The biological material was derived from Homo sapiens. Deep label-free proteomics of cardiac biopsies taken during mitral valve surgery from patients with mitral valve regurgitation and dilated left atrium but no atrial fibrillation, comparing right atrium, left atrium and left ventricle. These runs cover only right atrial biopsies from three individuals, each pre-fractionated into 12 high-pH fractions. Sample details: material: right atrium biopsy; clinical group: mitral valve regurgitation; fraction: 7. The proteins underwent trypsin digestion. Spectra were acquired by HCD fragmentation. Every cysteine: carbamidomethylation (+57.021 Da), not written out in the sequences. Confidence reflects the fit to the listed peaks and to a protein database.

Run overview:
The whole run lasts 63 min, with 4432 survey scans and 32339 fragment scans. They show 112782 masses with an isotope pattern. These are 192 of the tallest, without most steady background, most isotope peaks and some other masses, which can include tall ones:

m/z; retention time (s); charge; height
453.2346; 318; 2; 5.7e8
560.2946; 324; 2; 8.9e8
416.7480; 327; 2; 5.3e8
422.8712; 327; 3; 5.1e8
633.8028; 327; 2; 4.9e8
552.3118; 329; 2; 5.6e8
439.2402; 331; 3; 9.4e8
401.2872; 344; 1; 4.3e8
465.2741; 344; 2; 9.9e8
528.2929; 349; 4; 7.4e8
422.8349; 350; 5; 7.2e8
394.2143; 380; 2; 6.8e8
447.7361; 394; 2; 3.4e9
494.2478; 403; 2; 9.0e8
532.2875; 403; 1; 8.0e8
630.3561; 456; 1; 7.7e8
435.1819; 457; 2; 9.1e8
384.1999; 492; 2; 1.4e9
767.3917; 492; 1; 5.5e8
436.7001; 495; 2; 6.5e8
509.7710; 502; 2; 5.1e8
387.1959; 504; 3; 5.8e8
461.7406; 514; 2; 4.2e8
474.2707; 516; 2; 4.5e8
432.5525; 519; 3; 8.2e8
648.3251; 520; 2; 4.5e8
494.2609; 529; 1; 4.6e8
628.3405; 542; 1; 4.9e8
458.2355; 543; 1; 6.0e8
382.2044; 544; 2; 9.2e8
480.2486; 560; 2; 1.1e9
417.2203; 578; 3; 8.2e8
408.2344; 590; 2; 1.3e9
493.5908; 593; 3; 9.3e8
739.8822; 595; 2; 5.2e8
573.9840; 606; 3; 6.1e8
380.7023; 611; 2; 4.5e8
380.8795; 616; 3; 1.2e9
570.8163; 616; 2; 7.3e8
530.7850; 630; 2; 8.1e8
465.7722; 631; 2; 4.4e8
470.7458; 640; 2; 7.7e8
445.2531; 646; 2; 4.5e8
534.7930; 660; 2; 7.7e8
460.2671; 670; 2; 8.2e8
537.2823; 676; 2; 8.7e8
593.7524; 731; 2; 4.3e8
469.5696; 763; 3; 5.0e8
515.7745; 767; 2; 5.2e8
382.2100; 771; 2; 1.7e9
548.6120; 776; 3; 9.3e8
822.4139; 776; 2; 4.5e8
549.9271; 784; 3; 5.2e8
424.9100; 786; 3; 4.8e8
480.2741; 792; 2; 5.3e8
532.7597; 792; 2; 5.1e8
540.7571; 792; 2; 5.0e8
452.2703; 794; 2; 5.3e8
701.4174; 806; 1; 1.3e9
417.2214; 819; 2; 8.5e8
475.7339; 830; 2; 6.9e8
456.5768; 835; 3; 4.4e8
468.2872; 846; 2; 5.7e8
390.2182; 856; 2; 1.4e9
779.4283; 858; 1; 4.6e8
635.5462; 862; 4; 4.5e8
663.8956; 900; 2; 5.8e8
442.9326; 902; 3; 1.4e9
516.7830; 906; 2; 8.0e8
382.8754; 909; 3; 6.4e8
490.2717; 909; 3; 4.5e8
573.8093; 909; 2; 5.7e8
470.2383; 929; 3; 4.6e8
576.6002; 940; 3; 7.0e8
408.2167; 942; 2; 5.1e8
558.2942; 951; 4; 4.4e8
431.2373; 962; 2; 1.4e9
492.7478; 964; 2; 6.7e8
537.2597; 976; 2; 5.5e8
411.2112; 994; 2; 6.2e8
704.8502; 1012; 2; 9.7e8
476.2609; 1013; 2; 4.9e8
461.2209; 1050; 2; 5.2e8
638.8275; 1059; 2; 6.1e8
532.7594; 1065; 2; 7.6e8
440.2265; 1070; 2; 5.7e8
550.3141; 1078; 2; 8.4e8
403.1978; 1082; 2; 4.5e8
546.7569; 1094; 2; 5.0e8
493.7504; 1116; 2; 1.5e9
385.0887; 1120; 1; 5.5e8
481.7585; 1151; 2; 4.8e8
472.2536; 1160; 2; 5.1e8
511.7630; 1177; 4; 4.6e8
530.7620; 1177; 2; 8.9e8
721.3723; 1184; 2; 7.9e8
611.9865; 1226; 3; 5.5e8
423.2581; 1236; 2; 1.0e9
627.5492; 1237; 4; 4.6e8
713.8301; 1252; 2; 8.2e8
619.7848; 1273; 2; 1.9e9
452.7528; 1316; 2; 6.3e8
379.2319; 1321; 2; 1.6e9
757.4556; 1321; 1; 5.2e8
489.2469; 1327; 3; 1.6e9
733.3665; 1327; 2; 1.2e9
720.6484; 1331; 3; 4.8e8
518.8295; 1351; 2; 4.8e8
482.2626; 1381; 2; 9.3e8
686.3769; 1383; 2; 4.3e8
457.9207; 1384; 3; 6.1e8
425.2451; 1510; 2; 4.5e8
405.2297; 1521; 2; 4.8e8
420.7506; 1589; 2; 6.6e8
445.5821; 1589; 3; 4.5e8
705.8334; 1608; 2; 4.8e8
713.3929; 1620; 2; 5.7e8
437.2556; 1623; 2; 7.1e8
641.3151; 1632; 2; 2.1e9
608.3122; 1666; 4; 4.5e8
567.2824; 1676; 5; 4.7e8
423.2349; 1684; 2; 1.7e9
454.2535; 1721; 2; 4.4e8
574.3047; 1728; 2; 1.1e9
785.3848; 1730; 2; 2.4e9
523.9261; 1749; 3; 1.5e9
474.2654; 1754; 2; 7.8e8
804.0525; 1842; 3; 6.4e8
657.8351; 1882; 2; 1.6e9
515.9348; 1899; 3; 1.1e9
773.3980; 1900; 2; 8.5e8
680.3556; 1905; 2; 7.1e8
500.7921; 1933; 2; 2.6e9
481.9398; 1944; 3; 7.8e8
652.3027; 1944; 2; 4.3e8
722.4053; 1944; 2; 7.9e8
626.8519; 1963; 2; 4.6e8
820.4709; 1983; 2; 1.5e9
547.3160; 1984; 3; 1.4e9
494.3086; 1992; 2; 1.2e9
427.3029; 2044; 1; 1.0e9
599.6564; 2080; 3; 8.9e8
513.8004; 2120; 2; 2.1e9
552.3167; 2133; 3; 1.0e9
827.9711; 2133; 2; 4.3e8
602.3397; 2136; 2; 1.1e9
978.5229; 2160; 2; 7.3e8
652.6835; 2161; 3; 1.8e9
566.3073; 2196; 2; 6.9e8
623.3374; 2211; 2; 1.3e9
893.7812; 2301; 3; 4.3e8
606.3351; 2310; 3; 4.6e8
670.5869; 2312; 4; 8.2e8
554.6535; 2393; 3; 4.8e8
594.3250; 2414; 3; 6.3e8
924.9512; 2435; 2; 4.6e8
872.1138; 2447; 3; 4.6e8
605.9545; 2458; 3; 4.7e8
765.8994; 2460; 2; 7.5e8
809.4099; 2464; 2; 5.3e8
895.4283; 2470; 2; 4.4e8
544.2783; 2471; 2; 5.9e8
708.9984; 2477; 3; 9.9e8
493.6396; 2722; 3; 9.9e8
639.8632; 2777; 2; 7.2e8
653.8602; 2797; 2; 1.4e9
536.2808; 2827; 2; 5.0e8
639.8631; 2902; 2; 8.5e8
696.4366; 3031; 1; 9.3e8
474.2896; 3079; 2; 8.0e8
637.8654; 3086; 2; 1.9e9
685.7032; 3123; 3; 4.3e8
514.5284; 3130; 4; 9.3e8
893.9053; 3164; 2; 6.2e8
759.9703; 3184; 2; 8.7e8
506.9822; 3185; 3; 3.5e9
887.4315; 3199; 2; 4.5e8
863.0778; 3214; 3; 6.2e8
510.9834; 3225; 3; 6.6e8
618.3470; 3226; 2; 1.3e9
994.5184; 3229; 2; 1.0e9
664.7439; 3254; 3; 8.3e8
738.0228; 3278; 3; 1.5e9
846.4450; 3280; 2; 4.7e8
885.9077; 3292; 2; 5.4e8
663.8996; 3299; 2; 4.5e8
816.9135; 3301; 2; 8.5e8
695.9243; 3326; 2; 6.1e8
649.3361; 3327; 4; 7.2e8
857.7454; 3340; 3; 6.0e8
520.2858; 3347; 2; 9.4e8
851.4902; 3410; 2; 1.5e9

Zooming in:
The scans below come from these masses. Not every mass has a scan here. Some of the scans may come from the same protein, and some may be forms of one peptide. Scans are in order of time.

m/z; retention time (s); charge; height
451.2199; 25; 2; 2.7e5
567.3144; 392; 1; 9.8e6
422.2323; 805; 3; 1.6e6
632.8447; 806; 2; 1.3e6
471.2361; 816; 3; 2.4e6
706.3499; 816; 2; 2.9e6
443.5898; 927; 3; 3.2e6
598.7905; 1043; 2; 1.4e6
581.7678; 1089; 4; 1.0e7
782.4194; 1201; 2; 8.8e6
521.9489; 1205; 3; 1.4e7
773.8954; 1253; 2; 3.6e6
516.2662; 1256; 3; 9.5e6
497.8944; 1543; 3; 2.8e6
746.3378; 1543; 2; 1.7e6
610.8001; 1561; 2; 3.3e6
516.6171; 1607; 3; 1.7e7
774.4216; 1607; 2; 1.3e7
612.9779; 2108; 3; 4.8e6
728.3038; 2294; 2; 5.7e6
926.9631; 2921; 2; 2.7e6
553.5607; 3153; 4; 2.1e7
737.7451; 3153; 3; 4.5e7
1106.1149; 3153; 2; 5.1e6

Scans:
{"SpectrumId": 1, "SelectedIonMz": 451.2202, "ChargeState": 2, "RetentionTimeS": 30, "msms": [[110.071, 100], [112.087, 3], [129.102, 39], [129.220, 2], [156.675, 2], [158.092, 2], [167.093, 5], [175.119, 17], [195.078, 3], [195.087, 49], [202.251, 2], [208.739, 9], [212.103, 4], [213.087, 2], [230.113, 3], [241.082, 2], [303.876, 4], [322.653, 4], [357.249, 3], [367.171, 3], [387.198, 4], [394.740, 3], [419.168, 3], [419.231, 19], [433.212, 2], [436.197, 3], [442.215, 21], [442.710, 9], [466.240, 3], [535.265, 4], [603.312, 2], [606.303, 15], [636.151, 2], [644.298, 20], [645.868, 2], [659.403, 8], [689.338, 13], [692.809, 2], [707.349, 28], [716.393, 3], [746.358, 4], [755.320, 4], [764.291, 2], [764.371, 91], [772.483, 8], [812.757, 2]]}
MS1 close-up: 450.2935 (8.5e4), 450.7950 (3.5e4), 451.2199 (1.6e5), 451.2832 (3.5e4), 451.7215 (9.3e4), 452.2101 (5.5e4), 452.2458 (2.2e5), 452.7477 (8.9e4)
Peptide matches:
  HGTAVCTR (0.99)
Ions assigned: 175.119 is y1 +R; 436.197 is y3 +CT; 535.265 is y4 +V; 606.303 is y5 +A; 707.349 is y6 +T; 764.371 is y7 +G; 195.087 is b2 +HG; 367.171 is b4 +TA; 466.240 is b5 +V; 158.092 is y1-17; 419.168 is y3-17; 689.338 is y6-18; 746.358 is y7-18; 167.093 is a2; 442.215 is prec-18^2+; 442.710 is prec-17^2+; 212.103 is internal GTA-18; 230.113 is internal GTA; 110.071 is imm(H); 112.087 is imm(R-17)

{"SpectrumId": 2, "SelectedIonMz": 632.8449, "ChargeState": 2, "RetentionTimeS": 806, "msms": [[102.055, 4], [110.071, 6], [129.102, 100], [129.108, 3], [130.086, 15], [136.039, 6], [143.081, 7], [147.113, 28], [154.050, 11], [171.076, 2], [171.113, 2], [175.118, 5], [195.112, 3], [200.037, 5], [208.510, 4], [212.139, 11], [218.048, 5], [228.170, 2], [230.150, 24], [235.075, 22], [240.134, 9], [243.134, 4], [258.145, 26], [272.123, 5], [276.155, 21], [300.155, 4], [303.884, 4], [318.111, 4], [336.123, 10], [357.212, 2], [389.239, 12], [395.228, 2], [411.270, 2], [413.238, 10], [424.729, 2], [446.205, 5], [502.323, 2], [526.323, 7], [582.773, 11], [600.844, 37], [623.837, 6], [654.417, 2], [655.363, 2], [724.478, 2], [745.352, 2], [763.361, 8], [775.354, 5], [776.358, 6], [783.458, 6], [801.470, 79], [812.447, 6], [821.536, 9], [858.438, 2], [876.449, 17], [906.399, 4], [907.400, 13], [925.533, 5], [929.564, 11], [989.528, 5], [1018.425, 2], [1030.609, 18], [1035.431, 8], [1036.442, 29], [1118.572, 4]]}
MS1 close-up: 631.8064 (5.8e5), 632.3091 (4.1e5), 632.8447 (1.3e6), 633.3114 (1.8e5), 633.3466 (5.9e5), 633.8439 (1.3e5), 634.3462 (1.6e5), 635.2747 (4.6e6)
Peptide matches:
  SM(+15.99)TKPTTIIEK (0.99)
Ions assigned: 147.113 is y1 +K; 276.155 is y2 +E; 389.239 is y3 +I; 502.323 is y4 +I; 801.470 is y7 +PTT; 929.564 is y8 +K; 1030.609 is y9 +T; 235.075 is b2 +SM(+15.99); 336.123 is b3 +T; 763.361 is b7; 876.449 is b8 +I; 989.528 is b9 +I; 1118.572 is b10 +E; 129.102 is y1-18; 130.086 is y1-17; 258.145 is y2-18; 783.458 is y7-18; 171.076 is b2-64; 272.123 is b3-64; 318.111 is b3-18; 446.205 is b4-18; 745.352 is b7-18; 812.447 is b8-64; 858.438 is b8-18; 925.533 is b9-64; 600.844 is prec-64^2+; 623.837 is prec-18^2+; 212.139 is internal TK-18; 230.150 is internal TK; 243.134 is internal IE; 300.155 is internal PTT; 413.238 is internal PTTI; 526.323 is internal PTTII; 655.363 is internal PTTIIE; 102.055 is imm(E)

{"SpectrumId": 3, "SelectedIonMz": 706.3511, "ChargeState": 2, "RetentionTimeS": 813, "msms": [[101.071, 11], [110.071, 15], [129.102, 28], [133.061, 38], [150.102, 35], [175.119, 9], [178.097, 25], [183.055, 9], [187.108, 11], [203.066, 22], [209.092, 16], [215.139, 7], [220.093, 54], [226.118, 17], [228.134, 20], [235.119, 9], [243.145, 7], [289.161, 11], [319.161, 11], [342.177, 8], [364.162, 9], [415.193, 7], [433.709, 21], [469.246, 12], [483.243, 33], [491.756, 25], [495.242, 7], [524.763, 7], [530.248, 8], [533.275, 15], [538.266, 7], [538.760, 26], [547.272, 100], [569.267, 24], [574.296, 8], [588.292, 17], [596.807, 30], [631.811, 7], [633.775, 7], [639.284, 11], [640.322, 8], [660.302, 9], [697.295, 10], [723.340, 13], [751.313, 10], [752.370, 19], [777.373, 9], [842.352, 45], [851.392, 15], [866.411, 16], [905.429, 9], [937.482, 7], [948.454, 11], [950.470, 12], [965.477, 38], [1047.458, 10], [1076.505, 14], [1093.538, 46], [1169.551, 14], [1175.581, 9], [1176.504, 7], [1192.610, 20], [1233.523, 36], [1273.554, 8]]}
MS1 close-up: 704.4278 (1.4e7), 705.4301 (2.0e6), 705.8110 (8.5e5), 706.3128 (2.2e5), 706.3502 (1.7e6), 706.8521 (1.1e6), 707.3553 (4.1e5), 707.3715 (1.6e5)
Peptide matches:
  NKGDSHLNVQVSN (0.99)
Ions assigned: 133.061 is y1 +N; 220.093 is y2 +S; 319.161 is y3 +V; 1169.551 is y11; 243.145 is b2 +NK; 415.193 is b4 +GD; 639.284 is b6 +SH; 752.370 is b7 +L; 866.411 is b8 +N; 433.709 is b8^2+; 965.477 is b9 +V; 483.243 is b9^2+; 1093.538 is b10 +Q; 547.272 is b10^2+; 1192.610 is b11 +V; 596.807 is b11^2+; 640.322 is b12^2+ +S; 203.066 is y2-17; 226.118 is b2-17; 948.454 is b9-17; 1076.505 is b10-17; 538.266 is b10-18^2+; 538.760 is b10-17^2+; 1175.581 is b11-17; 588.292 is b11-17^2+; 631.811 is b12-17^2+; 937.482 is a9; 187.108 is internal VS; 228.134 is internal LN; 342.177 is internal NVQ; 101.071 is imm(Q); 110.071 is imm(H)

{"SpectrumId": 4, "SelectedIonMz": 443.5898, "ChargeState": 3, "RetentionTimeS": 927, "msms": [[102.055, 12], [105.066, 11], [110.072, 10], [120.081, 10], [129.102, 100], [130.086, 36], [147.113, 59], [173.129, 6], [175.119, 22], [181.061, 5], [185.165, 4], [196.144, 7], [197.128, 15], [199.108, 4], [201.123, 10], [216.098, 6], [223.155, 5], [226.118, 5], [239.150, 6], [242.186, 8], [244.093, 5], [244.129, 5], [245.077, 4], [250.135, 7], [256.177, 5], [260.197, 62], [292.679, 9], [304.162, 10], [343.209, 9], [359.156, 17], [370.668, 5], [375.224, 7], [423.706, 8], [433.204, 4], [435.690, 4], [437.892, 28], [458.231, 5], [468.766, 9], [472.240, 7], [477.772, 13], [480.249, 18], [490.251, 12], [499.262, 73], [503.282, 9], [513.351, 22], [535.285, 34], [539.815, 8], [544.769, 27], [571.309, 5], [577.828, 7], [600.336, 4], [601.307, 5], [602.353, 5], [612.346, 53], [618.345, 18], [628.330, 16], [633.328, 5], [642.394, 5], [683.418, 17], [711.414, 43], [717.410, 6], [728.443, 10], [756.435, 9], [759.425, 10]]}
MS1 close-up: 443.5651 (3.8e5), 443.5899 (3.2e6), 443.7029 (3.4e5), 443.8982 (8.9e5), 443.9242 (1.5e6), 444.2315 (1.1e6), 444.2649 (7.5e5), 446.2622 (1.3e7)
Peptide matches:
  VRQDLVKDDIK (0.99)
Ions assigned: 147.113 is y1 +K; 260.197 is y2 +I; 375.224 is y3 +D; 490.251 is y4 +D; 618.345 is y5 +K; 717.410 is y6 +V; 256.177 is b2 +VR; 499.262 is b4 +QD; 250.135 is b4^2+; 612.346 is b5 +L; 711.414 is b6 +V; 477.772 is b8^2+ +KD; 535.285 is b9^2+ +D; 129.102 is y1-18; 130.086 is y1-17; 242.186 is y2-18; 472.240 is y4-18; 600.336 is y5-18; 239.150 is b2-17; 120.081 is b2-17^2+; 468.766 is b8-18^2+; 683.418 is a6; 216.098 is internal QD-28; 244.093 is internal QD; 244.129 is internal KD; 359.156 is internal KDD

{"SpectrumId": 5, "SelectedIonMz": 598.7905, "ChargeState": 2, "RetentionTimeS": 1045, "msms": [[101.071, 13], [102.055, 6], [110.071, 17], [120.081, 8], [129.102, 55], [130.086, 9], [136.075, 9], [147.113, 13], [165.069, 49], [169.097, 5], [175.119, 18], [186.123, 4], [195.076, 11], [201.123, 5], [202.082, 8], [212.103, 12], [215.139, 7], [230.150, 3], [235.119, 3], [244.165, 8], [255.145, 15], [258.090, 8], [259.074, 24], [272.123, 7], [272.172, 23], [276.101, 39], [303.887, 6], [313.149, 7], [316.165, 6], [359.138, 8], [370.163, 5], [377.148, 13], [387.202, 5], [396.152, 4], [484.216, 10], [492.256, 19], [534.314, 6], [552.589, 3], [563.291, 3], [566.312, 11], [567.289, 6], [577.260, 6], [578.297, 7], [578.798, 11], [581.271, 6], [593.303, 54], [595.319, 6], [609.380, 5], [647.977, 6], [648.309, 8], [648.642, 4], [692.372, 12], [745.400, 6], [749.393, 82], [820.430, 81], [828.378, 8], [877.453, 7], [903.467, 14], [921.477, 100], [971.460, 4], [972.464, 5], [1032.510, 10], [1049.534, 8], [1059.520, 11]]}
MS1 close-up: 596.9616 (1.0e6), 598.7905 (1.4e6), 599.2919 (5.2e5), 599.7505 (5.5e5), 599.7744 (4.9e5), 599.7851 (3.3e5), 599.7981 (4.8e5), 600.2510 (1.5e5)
Peptide matches:
  M(+15.99)QTAGVTGYPR (0.99)
Ions assigned: 175.119 is y1 +R; 272.172 is y2 +P; 492.256 is y4 +GY; 593.303 is y5 +T; 692.372 is y6 +V; 749.393 is y7 +G; 820.430 is y8 +A; 921.477 is y9 +T; 1049.534 is y10 +Q; 276.101 is b2 +M(+15.99)Q; 377.148 is b3 +T; 255.145 is y2-17; 903.467 is y9-18; 1032.510 is y10-17; 212.103 is b2-64; 258.090 is b2-18; 259.074 is b2-17; 313.149 is b3-64; 359.138 is b3-18; 201.123 is internal VT; 101.071 is imm(Q); 136.075 is imm(Y)

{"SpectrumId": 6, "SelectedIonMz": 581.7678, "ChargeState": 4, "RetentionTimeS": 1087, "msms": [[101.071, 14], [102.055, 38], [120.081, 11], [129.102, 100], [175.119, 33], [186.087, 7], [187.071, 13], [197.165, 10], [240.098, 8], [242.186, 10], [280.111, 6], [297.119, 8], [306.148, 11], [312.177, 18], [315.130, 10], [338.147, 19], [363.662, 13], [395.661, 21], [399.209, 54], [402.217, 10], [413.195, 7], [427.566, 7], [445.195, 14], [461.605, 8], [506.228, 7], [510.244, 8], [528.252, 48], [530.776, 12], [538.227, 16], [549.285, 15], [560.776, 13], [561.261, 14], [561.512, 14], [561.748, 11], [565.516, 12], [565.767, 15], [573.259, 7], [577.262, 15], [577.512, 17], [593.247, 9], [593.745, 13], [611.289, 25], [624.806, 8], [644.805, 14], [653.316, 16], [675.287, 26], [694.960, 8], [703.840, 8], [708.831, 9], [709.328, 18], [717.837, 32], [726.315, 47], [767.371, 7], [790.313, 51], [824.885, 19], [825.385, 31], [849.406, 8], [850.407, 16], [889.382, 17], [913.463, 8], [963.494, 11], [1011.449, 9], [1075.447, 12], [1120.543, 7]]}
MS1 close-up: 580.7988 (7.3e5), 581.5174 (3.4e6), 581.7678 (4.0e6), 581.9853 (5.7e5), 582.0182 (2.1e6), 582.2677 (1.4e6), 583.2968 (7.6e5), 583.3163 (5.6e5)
Peptide matches: no peptide assigned

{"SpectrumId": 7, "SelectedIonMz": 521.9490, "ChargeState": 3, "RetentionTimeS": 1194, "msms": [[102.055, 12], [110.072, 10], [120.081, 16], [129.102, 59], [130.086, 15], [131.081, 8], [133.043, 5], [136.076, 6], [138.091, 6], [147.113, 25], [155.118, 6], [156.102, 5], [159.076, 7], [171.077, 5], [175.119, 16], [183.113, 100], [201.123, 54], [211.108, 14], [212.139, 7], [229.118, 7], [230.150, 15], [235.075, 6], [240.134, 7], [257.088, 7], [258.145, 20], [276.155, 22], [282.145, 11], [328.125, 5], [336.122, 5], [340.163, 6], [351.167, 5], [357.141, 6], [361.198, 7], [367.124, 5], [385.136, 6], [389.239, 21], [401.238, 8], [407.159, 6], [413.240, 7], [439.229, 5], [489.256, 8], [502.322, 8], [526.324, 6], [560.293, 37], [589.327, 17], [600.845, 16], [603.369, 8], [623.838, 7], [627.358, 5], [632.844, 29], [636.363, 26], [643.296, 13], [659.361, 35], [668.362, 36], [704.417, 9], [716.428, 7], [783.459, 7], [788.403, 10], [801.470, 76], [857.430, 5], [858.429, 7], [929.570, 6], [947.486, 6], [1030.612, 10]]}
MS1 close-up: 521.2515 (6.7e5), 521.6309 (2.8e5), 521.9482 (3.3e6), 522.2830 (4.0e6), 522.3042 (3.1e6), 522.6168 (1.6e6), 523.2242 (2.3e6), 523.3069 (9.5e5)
Relative to scan 2, the neutral mass is about 299.15 Da heavier. Recurring here: scan 2's y1, y2, y3, y4, y7, y8 and y9.
Peptide matches:
  Q(+0.98)VASM(+15.99)TKPTTIIEK (0.99)
Ions assigned: 147.113 is y1 +K; 276.155 is y2 +E; 389.239 is y3 +I; 502.322 is y4 +I; 603.369 is y5 +T; 704.417 is y6 +T; 801.470 is y7 +P; 401.238 is y7^2+; 929.570 is y8 +K; 1030.612 is y9 +T; 589.327 is y10^2+ +M(+15.99); 632.844 is y11^2+ +S; 668.362 is y12^2+ +A; 229.118 is b2 +Q(+0.98)V; 129.102 is y1-18; 130.086 is y1-17; 258.145 is y2-18; 783.459 is y7-18; 600.845 is y11-64^2+; 623.838 is y11-18^2+; 636.363 is y12-64^2+; 659.361 is y12-18^2+; 211.108 is b2-18; 282.145 is b3-18; 102.055 is a1; 201.123 is a2; 131.081 is internal AS-28; 159.076 is internal AS; 212.139 is internal TK-18; 230.150 is internal TK; 235.075 is internal SM(+15.99); 336.122 is internal SM(+15.99)T; 407.159 is internal ASM(+15.99)T; 413.240 is internal PTTI; 526.324 is internal PTTII

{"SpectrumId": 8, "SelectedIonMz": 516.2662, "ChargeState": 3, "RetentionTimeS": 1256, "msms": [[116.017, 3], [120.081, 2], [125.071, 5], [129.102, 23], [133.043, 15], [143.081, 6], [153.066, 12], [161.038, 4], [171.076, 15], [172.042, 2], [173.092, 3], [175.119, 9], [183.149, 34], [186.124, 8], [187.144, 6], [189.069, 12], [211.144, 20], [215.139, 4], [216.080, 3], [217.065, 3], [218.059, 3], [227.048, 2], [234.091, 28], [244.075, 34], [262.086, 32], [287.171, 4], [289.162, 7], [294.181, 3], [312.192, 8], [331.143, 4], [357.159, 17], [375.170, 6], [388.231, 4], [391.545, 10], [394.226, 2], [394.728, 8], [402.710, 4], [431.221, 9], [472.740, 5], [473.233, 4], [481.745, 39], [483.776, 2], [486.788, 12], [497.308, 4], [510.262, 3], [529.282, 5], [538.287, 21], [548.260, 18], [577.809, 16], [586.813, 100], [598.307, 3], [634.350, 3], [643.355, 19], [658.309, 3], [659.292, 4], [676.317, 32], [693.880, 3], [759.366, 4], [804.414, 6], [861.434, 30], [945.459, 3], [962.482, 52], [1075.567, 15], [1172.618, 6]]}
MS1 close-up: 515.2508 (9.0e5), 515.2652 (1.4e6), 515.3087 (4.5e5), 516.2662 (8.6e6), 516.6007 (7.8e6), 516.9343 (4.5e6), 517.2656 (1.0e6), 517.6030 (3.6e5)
Peptide matches:
  CTLPLTGKQCVNR (0.99)
Ions assigned: 175.119 is y1 +R; 289.162 is y2 +N; 388.231 is y3 +V; 548.260 is y4 +C; 676.317 is y5 +Q; 804.414 is y6 +K; 402.710 is y6^2+; 861.434 is y7 +G; 431.221 is y7^2+; 962.482 is y8 +T; 481.745 is y8^2+; 1075.567 is y9 +L; 538.287 is y9^2+; 1172.618 is y10 +P; 586.813 is y10^2+; 391.545 is y10^3+; 643.355 is y11^2+ +L; 693.880 is y12^2+ +T; 262.086 is b2 +CT; 375.170 is b3 +L; 659.292 is y5-17; 945.459 is y8-17; 472.740 is y8-18^2+; 473.233 is y8-17^2+; 529.282 is y9-18^2+; 577.809 is y10-18^2+; 634.350 is y11-18^2+; 244.075 is b2-18; 357.159 is b3-18; 133.043 is a1; 234.091 is a2; 510.262 is prec-18^3+; 183.149 is internal LP-28; 186.124 is internal GK; 187.144 is internal TL-28; 211.144 is internal LP; 215.139 is internal TL; 287.171 is internal TGK; 294.181 is internal TLP-18; 312.192 is internal TLP; 497.308 is internal PLTGK

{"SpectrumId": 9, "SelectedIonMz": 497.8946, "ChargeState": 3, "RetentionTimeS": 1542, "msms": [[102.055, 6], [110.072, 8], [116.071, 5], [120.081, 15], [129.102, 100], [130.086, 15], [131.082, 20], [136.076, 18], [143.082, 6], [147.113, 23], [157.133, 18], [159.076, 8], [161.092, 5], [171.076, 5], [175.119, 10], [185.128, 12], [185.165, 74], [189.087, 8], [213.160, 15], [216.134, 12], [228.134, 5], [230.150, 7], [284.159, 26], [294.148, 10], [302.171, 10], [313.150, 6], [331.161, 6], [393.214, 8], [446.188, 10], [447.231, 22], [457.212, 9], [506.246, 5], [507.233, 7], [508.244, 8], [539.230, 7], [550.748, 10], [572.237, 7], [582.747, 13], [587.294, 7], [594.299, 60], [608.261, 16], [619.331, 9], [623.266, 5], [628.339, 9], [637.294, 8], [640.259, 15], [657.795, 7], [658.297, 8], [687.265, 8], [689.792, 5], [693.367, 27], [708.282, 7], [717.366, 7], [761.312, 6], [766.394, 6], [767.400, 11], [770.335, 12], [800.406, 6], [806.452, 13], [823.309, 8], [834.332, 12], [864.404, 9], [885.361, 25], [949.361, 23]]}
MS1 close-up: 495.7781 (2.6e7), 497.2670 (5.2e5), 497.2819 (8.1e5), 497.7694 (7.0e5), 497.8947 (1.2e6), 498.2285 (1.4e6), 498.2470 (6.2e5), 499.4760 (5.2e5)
Peptide matches:
  LVDSKN(+0.98)FDDYM(+15.99)K (0.99)
Ions assigned: 147.113 is y1 +K; 294.148 is y2 +M(+15.99); 457.212 is y3 +Y; 572.237 is y4 +D; 687.265 is y5 +D; 834.332 is y6 +F; 949.361 is y7 +N(+0.98); 539.230 is y8^2+ +K; 582.747 is y9^2+ +S; 640.259 is y10^2+ +D; 689.792 is y11^2+ +V; 213.160 is b2 +LV; 129.102 is y1-18; 130.086 is y1-17; 230.150 is y2-64; 393.214 is y3-64; 508.244 is y4-64; 623.266 is y5-64; 770.335 is y6-64; 885.361 is y7-64; 507.233 is y8-64^2+; 550.748 is y9-64^2+; 608.261 is y10-64^2+; 657.795 is y11-64^2+; 185.165 is a2; 313.150 is internal DSK-18; 331.161 is internal DSK; 446.188 is internal DSKN(+0.98); 120.081 is imm(F); 136.076 is imm(Y); 658.297 is y11-64^2+ isotope

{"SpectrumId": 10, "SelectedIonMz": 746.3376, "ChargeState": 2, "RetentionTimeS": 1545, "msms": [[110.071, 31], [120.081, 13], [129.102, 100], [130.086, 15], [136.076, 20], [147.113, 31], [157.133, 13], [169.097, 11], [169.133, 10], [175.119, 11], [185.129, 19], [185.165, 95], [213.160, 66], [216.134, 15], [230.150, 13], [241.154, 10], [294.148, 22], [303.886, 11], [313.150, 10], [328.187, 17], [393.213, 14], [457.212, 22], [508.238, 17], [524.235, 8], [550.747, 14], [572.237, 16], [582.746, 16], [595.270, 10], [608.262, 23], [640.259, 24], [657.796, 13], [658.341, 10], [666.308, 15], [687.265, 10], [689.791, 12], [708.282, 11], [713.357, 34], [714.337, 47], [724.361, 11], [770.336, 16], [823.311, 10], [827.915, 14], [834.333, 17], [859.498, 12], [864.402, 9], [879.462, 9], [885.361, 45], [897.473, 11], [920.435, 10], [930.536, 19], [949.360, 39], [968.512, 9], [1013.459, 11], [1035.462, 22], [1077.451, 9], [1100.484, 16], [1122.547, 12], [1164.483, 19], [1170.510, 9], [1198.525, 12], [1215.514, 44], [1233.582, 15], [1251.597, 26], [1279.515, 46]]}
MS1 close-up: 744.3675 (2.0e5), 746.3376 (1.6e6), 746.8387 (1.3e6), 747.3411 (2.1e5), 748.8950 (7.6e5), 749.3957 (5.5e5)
The same neutral mass as scan 9, at another charge and at about the same time. Shared peaks include that scan's y3, y4, y5, y6, y7, y9^2+, y10^2+ and y11^2+.
Peptide matches:
  LVDSKN(+0.98)FDDYM(+15.99)K (0.99)
Ions assigned: 147.113 is y1 +K; 294.148 is y2 +M(+15.99); 457.212 is y3 +Y; 572.237 is y4 +D; 687.265 is y5 +D; 834.333 is y6 +F; 949.360 is y7 +N(+0.98); 1077.451 is y8 +K; 1164.483 is y9 +S; 582.746 is y9^2+; 1279.515 is y10 +D; 640.259 is y10^2+; 689.791 is y11^2+ +V; 213.160 is b2 +LV; 328.187 is b3 +D; 658.341 is b6 +SKN(+0.98); 920.435 is b8 +FD; 1035.462 is b9 +D; 1198.525 is b10 +Y; 129.102 is y1-18; 130.086 is y1-17; 230.150 is y2-64; 393.213 is y3-64; 508.238 is y4-64; 770.336 is y6-64; 885.361 is y7-64; 1013.459 is y8-64; 1100.484 is y9-64; 550.747 is y9-64^2+; 1215.514 is y10-64; 608.262 is y10-64^2+; 657.796 is y11-64^2+; 185.165 is a2; 714.337 is prec-64^2+; 216.134 is internal SK; 120.081 is imm(F); 136.076 is imm(Y)

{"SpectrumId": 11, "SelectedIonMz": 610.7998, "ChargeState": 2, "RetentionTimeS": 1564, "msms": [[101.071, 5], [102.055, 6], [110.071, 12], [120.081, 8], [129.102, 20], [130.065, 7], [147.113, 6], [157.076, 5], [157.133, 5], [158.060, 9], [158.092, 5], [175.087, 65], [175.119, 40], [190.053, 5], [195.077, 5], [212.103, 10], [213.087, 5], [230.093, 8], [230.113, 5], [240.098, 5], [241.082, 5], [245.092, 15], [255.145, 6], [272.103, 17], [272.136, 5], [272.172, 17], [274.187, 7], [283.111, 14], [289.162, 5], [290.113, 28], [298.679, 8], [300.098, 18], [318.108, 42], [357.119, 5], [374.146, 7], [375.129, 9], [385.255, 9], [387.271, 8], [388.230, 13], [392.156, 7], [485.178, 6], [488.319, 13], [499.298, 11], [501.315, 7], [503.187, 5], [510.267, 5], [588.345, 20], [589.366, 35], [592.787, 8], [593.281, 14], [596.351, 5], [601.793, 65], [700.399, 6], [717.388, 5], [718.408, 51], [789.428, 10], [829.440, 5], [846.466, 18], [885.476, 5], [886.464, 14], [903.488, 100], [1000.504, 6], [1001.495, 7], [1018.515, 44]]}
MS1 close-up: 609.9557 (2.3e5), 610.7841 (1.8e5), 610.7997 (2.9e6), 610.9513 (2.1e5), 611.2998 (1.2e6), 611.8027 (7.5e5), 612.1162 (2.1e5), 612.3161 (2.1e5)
Peptide matches:
  W(+15.99)DGQETTLVR (0.90)
Ions assigned: 175.119 is y1 +R; 274.187 is y2 +V; 387.271 is y3 +L; 488.319 is y4 +T; 589.366 is y5 +T; 718.408 is y6 +E; 846.466 is y7 +Q; 903.488 is y8 +G; 1018.515 is y9 +D; 318.108 is b2 +W(+15.99)D; 375.129 is b3 +G; 503.187 is b4 +Q; 158.092 is y1-17; 700.399 is y6-18; 829.440 is y7-17; 885.476 is y8-18; 886.464 is y8-17; 1000.504 is y9-18; 1001.495 is y9-17; 300.098 is b2-18; 357.119 is b3-18; 485.178 is b4-18; 175.087 is a1; 290.113 is a2; 601.793 is prec-18^2+; 101.071 is imm(Q); 102.055 is imm(E)

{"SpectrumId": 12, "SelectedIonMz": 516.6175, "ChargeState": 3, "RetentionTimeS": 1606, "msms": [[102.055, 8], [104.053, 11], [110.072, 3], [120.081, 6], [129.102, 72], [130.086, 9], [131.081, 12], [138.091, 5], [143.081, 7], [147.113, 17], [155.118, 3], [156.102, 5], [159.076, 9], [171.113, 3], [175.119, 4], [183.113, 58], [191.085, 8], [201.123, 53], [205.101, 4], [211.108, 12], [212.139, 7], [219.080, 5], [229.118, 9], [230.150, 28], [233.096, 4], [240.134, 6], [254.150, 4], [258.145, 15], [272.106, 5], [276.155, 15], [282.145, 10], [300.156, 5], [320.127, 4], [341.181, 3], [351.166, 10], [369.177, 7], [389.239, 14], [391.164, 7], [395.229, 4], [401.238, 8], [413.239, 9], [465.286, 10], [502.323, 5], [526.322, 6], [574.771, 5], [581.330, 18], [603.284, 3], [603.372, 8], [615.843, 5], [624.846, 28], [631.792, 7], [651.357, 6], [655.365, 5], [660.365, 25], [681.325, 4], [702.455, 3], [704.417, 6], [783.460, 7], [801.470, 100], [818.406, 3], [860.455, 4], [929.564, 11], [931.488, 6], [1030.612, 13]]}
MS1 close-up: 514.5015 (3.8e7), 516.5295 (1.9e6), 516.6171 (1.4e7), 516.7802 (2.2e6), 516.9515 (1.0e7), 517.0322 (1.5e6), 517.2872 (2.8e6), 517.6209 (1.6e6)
Against scan 7, the neutral mass is about 15.99 Da lighter. Shared peaks include that scan's y3, y4, y5, y6, y7, y7^2+, y8 and y9. Shifted by that mass, divided by the ion's charge: scan 7's y10^2+ to 581.330, y11^2+ to 624.846, y12^2+ to 660.365.
Peptide matches:
  Q(+0.98)VASMTKPTTIIEK (0.99)
Ions assigned: 147.113 is y1 +K; 276.155 is y2 +E; 389.239 is y3 +I; 502.323 is y4 +I; 603.372 is y5 +T; 704.417 is y6 +T; 801.470 is y7 +P; 401.238 is y7^2+; 929.564 is y8 +K; 465.286 is y8^2+; 1030.612 is y9 +T; 581.330 is y10^2+ +M; 624.846 is y11^2+ +S; 660.365 is y12^2+ +A; 229.118 is b2 +Q(+0.98)V; 300.156 is b3 +A; 129.102 is y1-18; 130.086 is y1-17; 258.145 is y2-18; 783.460 is y7-18; 615.843 is y11-18^2+; 651.357 is y12-18^2+; 211.108 is b2-18; 282.145 is b3-18; 369.177 is b4-18; 102.055 is a1; 201.123 is a2; 131.081 is internal AS-28; 159.076 is internal AS; 171.113 is internal VA; 191.085 is internal SM-28; 205.101 is internal MT-28; 212.139 is internal TK-18; 219.080 is internal SM; 230.150 is internal TK; 233.096 is internal MT; 320.127 is internal SMT; 391.164 is internal ASMT; 413.239 is internal PTTI; 526.322 is internal PTTII; 655.365 is internal PTTIIE; 104.053 is imm(M)

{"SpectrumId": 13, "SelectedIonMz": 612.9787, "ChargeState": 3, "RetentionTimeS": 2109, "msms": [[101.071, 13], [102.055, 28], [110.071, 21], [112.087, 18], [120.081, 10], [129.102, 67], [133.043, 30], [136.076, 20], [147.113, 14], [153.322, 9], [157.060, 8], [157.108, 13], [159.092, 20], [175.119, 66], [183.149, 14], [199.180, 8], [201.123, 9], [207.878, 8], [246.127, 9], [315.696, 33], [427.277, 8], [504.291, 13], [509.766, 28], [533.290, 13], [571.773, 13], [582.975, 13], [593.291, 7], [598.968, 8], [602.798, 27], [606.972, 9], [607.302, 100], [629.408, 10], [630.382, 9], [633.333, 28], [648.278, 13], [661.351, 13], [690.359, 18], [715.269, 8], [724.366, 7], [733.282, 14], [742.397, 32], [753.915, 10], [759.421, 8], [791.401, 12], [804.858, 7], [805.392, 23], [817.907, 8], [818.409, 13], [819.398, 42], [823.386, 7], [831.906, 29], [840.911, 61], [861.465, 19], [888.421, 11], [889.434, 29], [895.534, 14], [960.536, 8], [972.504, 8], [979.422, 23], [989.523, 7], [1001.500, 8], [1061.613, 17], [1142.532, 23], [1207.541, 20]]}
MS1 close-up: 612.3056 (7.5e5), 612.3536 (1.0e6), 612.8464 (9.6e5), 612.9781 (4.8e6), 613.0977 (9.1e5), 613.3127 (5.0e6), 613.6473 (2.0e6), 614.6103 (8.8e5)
Peptide matches:
  RAYLEGECVEWLRR (0.99)
Ions assigned: 175.119 is y1 +R; 630.382 is y4 +WLR; 315.696 is y4^2+; 759.421 is y5 +E; 509.766 is y7^2+ +CV; 602.798 is y9^2+ +GE; 805.392 is y12^2+ +YLE; 840.911 is y13^2+ +A; 504.291 is b4; 633.333 is b5 +E; 690.359 is b6 +G; 819.398 is b7 +E; 979.422 is b8 +C; 1207.541 is b10 +VE; 831.906 is b13^2+ +WLR; 157.108 is y1-18; 427.277 is y3-17; 742.397 is y5-17; 1001.500 is y7-17; 823.386 is b13-17^2+; 791.401 is a7; 606.972 is prec-18^3+; 607.302 is prec-17^3+; 102.055 is imm(E); 112.087 is imm(R-17); 133.043 is imm(C(cam)); 136.076 is imm(Y); 159.092 is imm(W)

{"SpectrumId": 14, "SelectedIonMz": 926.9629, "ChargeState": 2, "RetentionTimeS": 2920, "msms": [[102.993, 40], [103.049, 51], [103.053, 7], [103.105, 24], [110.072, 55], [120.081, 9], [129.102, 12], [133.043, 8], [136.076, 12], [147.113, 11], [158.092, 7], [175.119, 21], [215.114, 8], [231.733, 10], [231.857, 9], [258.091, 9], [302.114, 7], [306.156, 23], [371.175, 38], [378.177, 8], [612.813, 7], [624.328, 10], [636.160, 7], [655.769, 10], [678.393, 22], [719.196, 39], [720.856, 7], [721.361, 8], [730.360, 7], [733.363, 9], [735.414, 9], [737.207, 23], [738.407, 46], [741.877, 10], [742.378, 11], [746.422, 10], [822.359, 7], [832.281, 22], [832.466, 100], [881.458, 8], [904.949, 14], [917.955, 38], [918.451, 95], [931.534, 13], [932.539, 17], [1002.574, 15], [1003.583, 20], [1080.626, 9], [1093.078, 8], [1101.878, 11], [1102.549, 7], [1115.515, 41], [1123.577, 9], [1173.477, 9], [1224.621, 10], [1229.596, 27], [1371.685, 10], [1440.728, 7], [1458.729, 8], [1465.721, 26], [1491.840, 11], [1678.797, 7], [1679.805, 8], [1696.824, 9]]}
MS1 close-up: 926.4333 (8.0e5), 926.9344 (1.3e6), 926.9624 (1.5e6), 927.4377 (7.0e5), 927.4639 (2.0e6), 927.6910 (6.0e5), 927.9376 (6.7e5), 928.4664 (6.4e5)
Peptide matches: unassigned

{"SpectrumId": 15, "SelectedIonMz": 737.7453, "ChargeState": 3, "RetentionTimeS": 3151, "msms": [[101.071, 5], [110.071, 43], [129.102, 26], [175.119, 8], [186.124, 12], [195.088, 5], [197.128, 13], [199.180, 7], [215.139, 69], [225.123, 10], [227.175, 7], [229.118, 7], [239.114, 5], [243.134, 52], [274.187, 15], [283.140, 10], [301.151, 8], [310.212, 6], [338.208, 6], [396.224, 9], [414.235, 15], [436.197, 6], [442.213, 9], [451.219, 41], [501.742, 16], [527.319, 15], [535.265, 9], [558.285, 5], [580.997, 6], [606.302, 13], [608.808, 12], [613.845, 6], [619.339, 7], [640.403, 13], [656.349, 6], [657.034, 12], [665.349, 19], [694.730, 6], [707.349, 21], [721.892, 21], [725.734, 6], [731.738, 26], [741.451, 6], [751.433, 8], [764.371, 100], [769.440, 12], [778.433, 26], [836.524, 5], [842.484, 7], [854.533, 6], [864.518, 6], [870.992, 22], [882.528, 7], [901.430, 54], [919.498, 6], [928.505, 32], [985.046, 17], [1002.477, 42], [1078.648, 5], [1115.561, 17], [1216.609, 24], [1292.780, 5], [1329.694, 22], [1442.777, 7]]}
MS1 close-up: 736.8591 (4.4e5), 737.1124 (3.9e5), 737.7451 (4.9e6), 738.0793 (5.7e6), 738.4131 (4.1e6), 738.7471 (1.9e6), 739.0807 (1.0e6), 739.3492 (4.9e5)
Against scan 1, this peptide measures about 1309.79 Da heavier. Recurring here: scan 1's y1, y3, y4, y5, y6 and y7.
Peptide matches:
  ELIDGKLILTLTHGTAVCTR (0.99)
Ions assigned: 175.119 is y1 +R; 436.197 is y3 +CT; 535.265 is y4 +V; 606.302 is y5 +A; 707.349 is y6 +T; 764.371 is y7 +G; 901.430 is y8 +H; 451.219 is y8^2+; 1002.477 is y9 +T; 501.742 is y9^2+; 1115.561 is y10 +L; 558.285 is y10^2+; 1216.609 is y11 +T; 608.808 is y11^2+; 1329.694 is y12 +L; 665.349 is y12^2+; 1442.777 is y13 +I; 721.892 is y13^2+; 778.433 is y14^2+ +L; 842.484 is y15^2+ +K; 870.992 is y16^2+ +G; 928.505 is y17^2+ +D; 619.339 is y17^3+; 985.046 is y18^2+ +I; 657.034 is y18^3+; 694.730 is y19^3+ +L; 243.134 is b2 +EL; 769.440 is b7; 882.528 is b8 +I; 442.213 is y8-18^2+; 919.498 is y17-18^2+; 225.123 is b2-18; 338.208 is b3-18; 751.433 is b7-18; 864.518 is b8-18; 1078.648 is b10-18; 1292.780 is b12-18; 215.139 is a2; 741.451 is a7; 854.533 is a8; 731.738 is prec-18^3+; 186.124 is internal GK; 195.088 is internal HG; 199.180 is internal LI-28; 227.175 is internal LI; 229.118 is internal ID; 239.114 is internal TH; 301.151 is internal DGK; 414.235 is internal IDGK; 110.071 is imm(H)

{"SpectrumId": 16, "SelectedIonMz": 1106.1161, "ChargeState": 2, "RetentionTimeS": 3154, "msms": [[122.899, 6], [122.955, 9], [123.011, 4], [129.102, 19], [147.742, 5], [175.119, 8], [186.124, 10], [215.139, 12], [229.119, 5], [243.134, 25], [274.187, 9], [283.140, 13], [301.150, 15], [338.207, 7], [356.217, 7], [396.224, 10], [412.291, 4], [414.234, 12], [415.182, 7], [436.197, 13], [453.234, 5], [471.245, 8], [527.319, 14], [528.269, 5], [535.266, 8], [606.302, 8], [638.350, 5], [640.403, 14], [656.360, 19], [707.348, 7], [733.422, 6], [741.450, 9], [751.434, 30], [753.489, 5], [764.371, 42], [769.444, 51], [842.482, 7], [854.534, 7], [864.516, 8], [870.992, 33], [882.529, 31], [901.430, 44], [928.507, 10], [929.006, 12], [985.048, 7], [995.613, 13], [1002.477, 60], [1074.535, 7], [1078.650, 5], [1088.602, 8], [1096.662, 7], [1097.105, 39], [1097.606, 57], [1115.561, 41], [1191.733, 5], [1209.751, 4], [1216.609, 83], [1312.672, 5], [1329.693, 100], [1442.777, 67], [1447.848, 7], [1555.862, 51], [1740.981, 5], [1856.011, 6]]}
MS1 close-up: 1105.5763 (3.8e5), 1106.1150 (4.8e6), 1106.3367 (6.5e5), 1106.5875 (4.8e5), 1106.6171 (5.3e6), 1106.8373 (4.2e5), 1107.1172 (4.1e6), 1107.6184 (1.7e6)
The same neutral mass as scan 15, in a different charge state and at about the same time. Recurring here: that scan's y10, y11, y12, y13, y15^2+, y16^2+, y17^2+ and y18^2+.
Peptide matches:
  ELIDGKLILTLTHGTAVCTR (0.99)
Ions assigned: 175.119 is y1 +R; 436.197 is y3 +CT; 535.266 is y4 +V; 606.302 is y5 +A; 707.348 is y6 +T; 764.371 is y7 +G; 901.430 is y8 +H; 1002.477 is y9 +T; 1115.561 is y10 +L; 1216.609 is y11 +T; 1329.693 is y12 +L; 1442.777 is y13 +I; 1555.862 is y14 +L; 842.482 is y15^2+ +K; 1740.981 is y16 +G; 870.992 is y16^2+; 1856.011 is y17 +D; 928.507 is y17^2+; 985.048 is y18^2+ +I; 243.134 is b2 +EL; 356.217 is b3 +I; 471.245 is b4 +D; 528.269 is b5 +G; 656.360 is b6 +K; 769.444 is b7 +L; 882.529 is b8 +I; 995.613 is b9 +L; 1096.662 is b10 +T; 1209.751 is b11 +L; 1447.848 is b13 +TH; 1312.672 is y12-17; 338.207 is b3-18; 453.234 is b4-18; 638.350 is b6-18; 751.434 is b7-18; 864.516 is b8-18; 1078.650 is b10-18; 1191.733 is b11-18; 215.139 is a2; 741.450 is a7; 854.534 is a8; 1097.105 is prec-18^2+; 1097.606 is prec-17^2+; 186.124 is internal GK; 229.119 is internal ID; 301.150 is internal DGK; 412.291 is internal GKLI; 414.234 is internal IDGK; 929.006 is y17^2+ isotope

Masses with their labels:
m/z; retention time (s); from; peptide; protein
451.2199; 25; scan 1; HGTAVCTR; FABP3
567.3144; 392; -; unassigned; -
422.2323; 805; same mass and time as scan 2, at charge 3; SM(+15.99)TKPTTIIEK; FABP3
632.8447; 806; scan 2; SM(+15.99)TKPTTIIEK; FABP3
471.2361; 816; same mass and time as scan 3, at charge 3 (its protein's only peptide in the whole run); NKGDSHLNVQVSN; MTDH (rests on one peptide)
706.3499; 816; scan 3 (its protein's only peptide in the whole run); NKGDSHLNVQVSN; MTDH (rests on one peptide)
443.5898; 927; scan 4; VRQDLVKDDIK; PDHX
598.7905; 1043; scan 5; M(+15.99)QTAGVTGYPR; SLC25A42
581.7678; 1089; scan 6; unassigned; -
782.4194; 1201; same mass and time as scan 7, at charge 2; Q(+0.98)VASM(+15.99)TKPTTIIEK; FABP3
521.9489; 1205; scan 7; Q(+0.98)VASM(+15.99)TKPTTIIEK; FABP3
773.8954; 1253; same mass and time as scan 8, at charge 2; CTLPLTGKQCVNR; OXCT1
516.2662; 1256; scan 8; CTLPLTGKQCVNR; OXCT1
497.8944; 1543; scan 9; LVDSKN(+0.98)FDDYM(+15.99)K; FABP3
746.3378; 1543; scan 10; LVDSKN(+0.98)FDDYM(+15.99)K; FABP3
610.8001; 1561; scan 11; W(+15.99)DGQETTLVR; FABP3
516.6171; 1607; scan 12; Q(+0.98)VASMTKPTTIIEK; FABP3
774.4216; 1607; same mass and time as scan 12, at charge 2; Q(+0.98)VASMTKPTTIIEK; FABP3
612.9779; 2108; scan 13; RAYLEGECVEWLRR; HLA-B
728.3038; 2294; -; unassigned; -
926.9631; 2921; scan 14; unassigned; -
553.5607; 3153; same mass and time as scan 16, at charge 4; ELIDGKLILTLTHGTAVCTR; FABP3
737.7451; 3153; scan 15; ELIDGKLILTLTHGTAVCTR; FABP3
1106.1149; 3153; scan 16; ELIDGKLILTLTHGTAVCTR; FABP3

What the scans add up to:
- Scans 1, 2, 7, 9, 10, 11, 12, 15 and 16: 6 peptides of Fatty acid-binding protein, heart (FABP3, P05413). These scans cover residues 11-22, 32-45 and 98-127 of its 133 residues.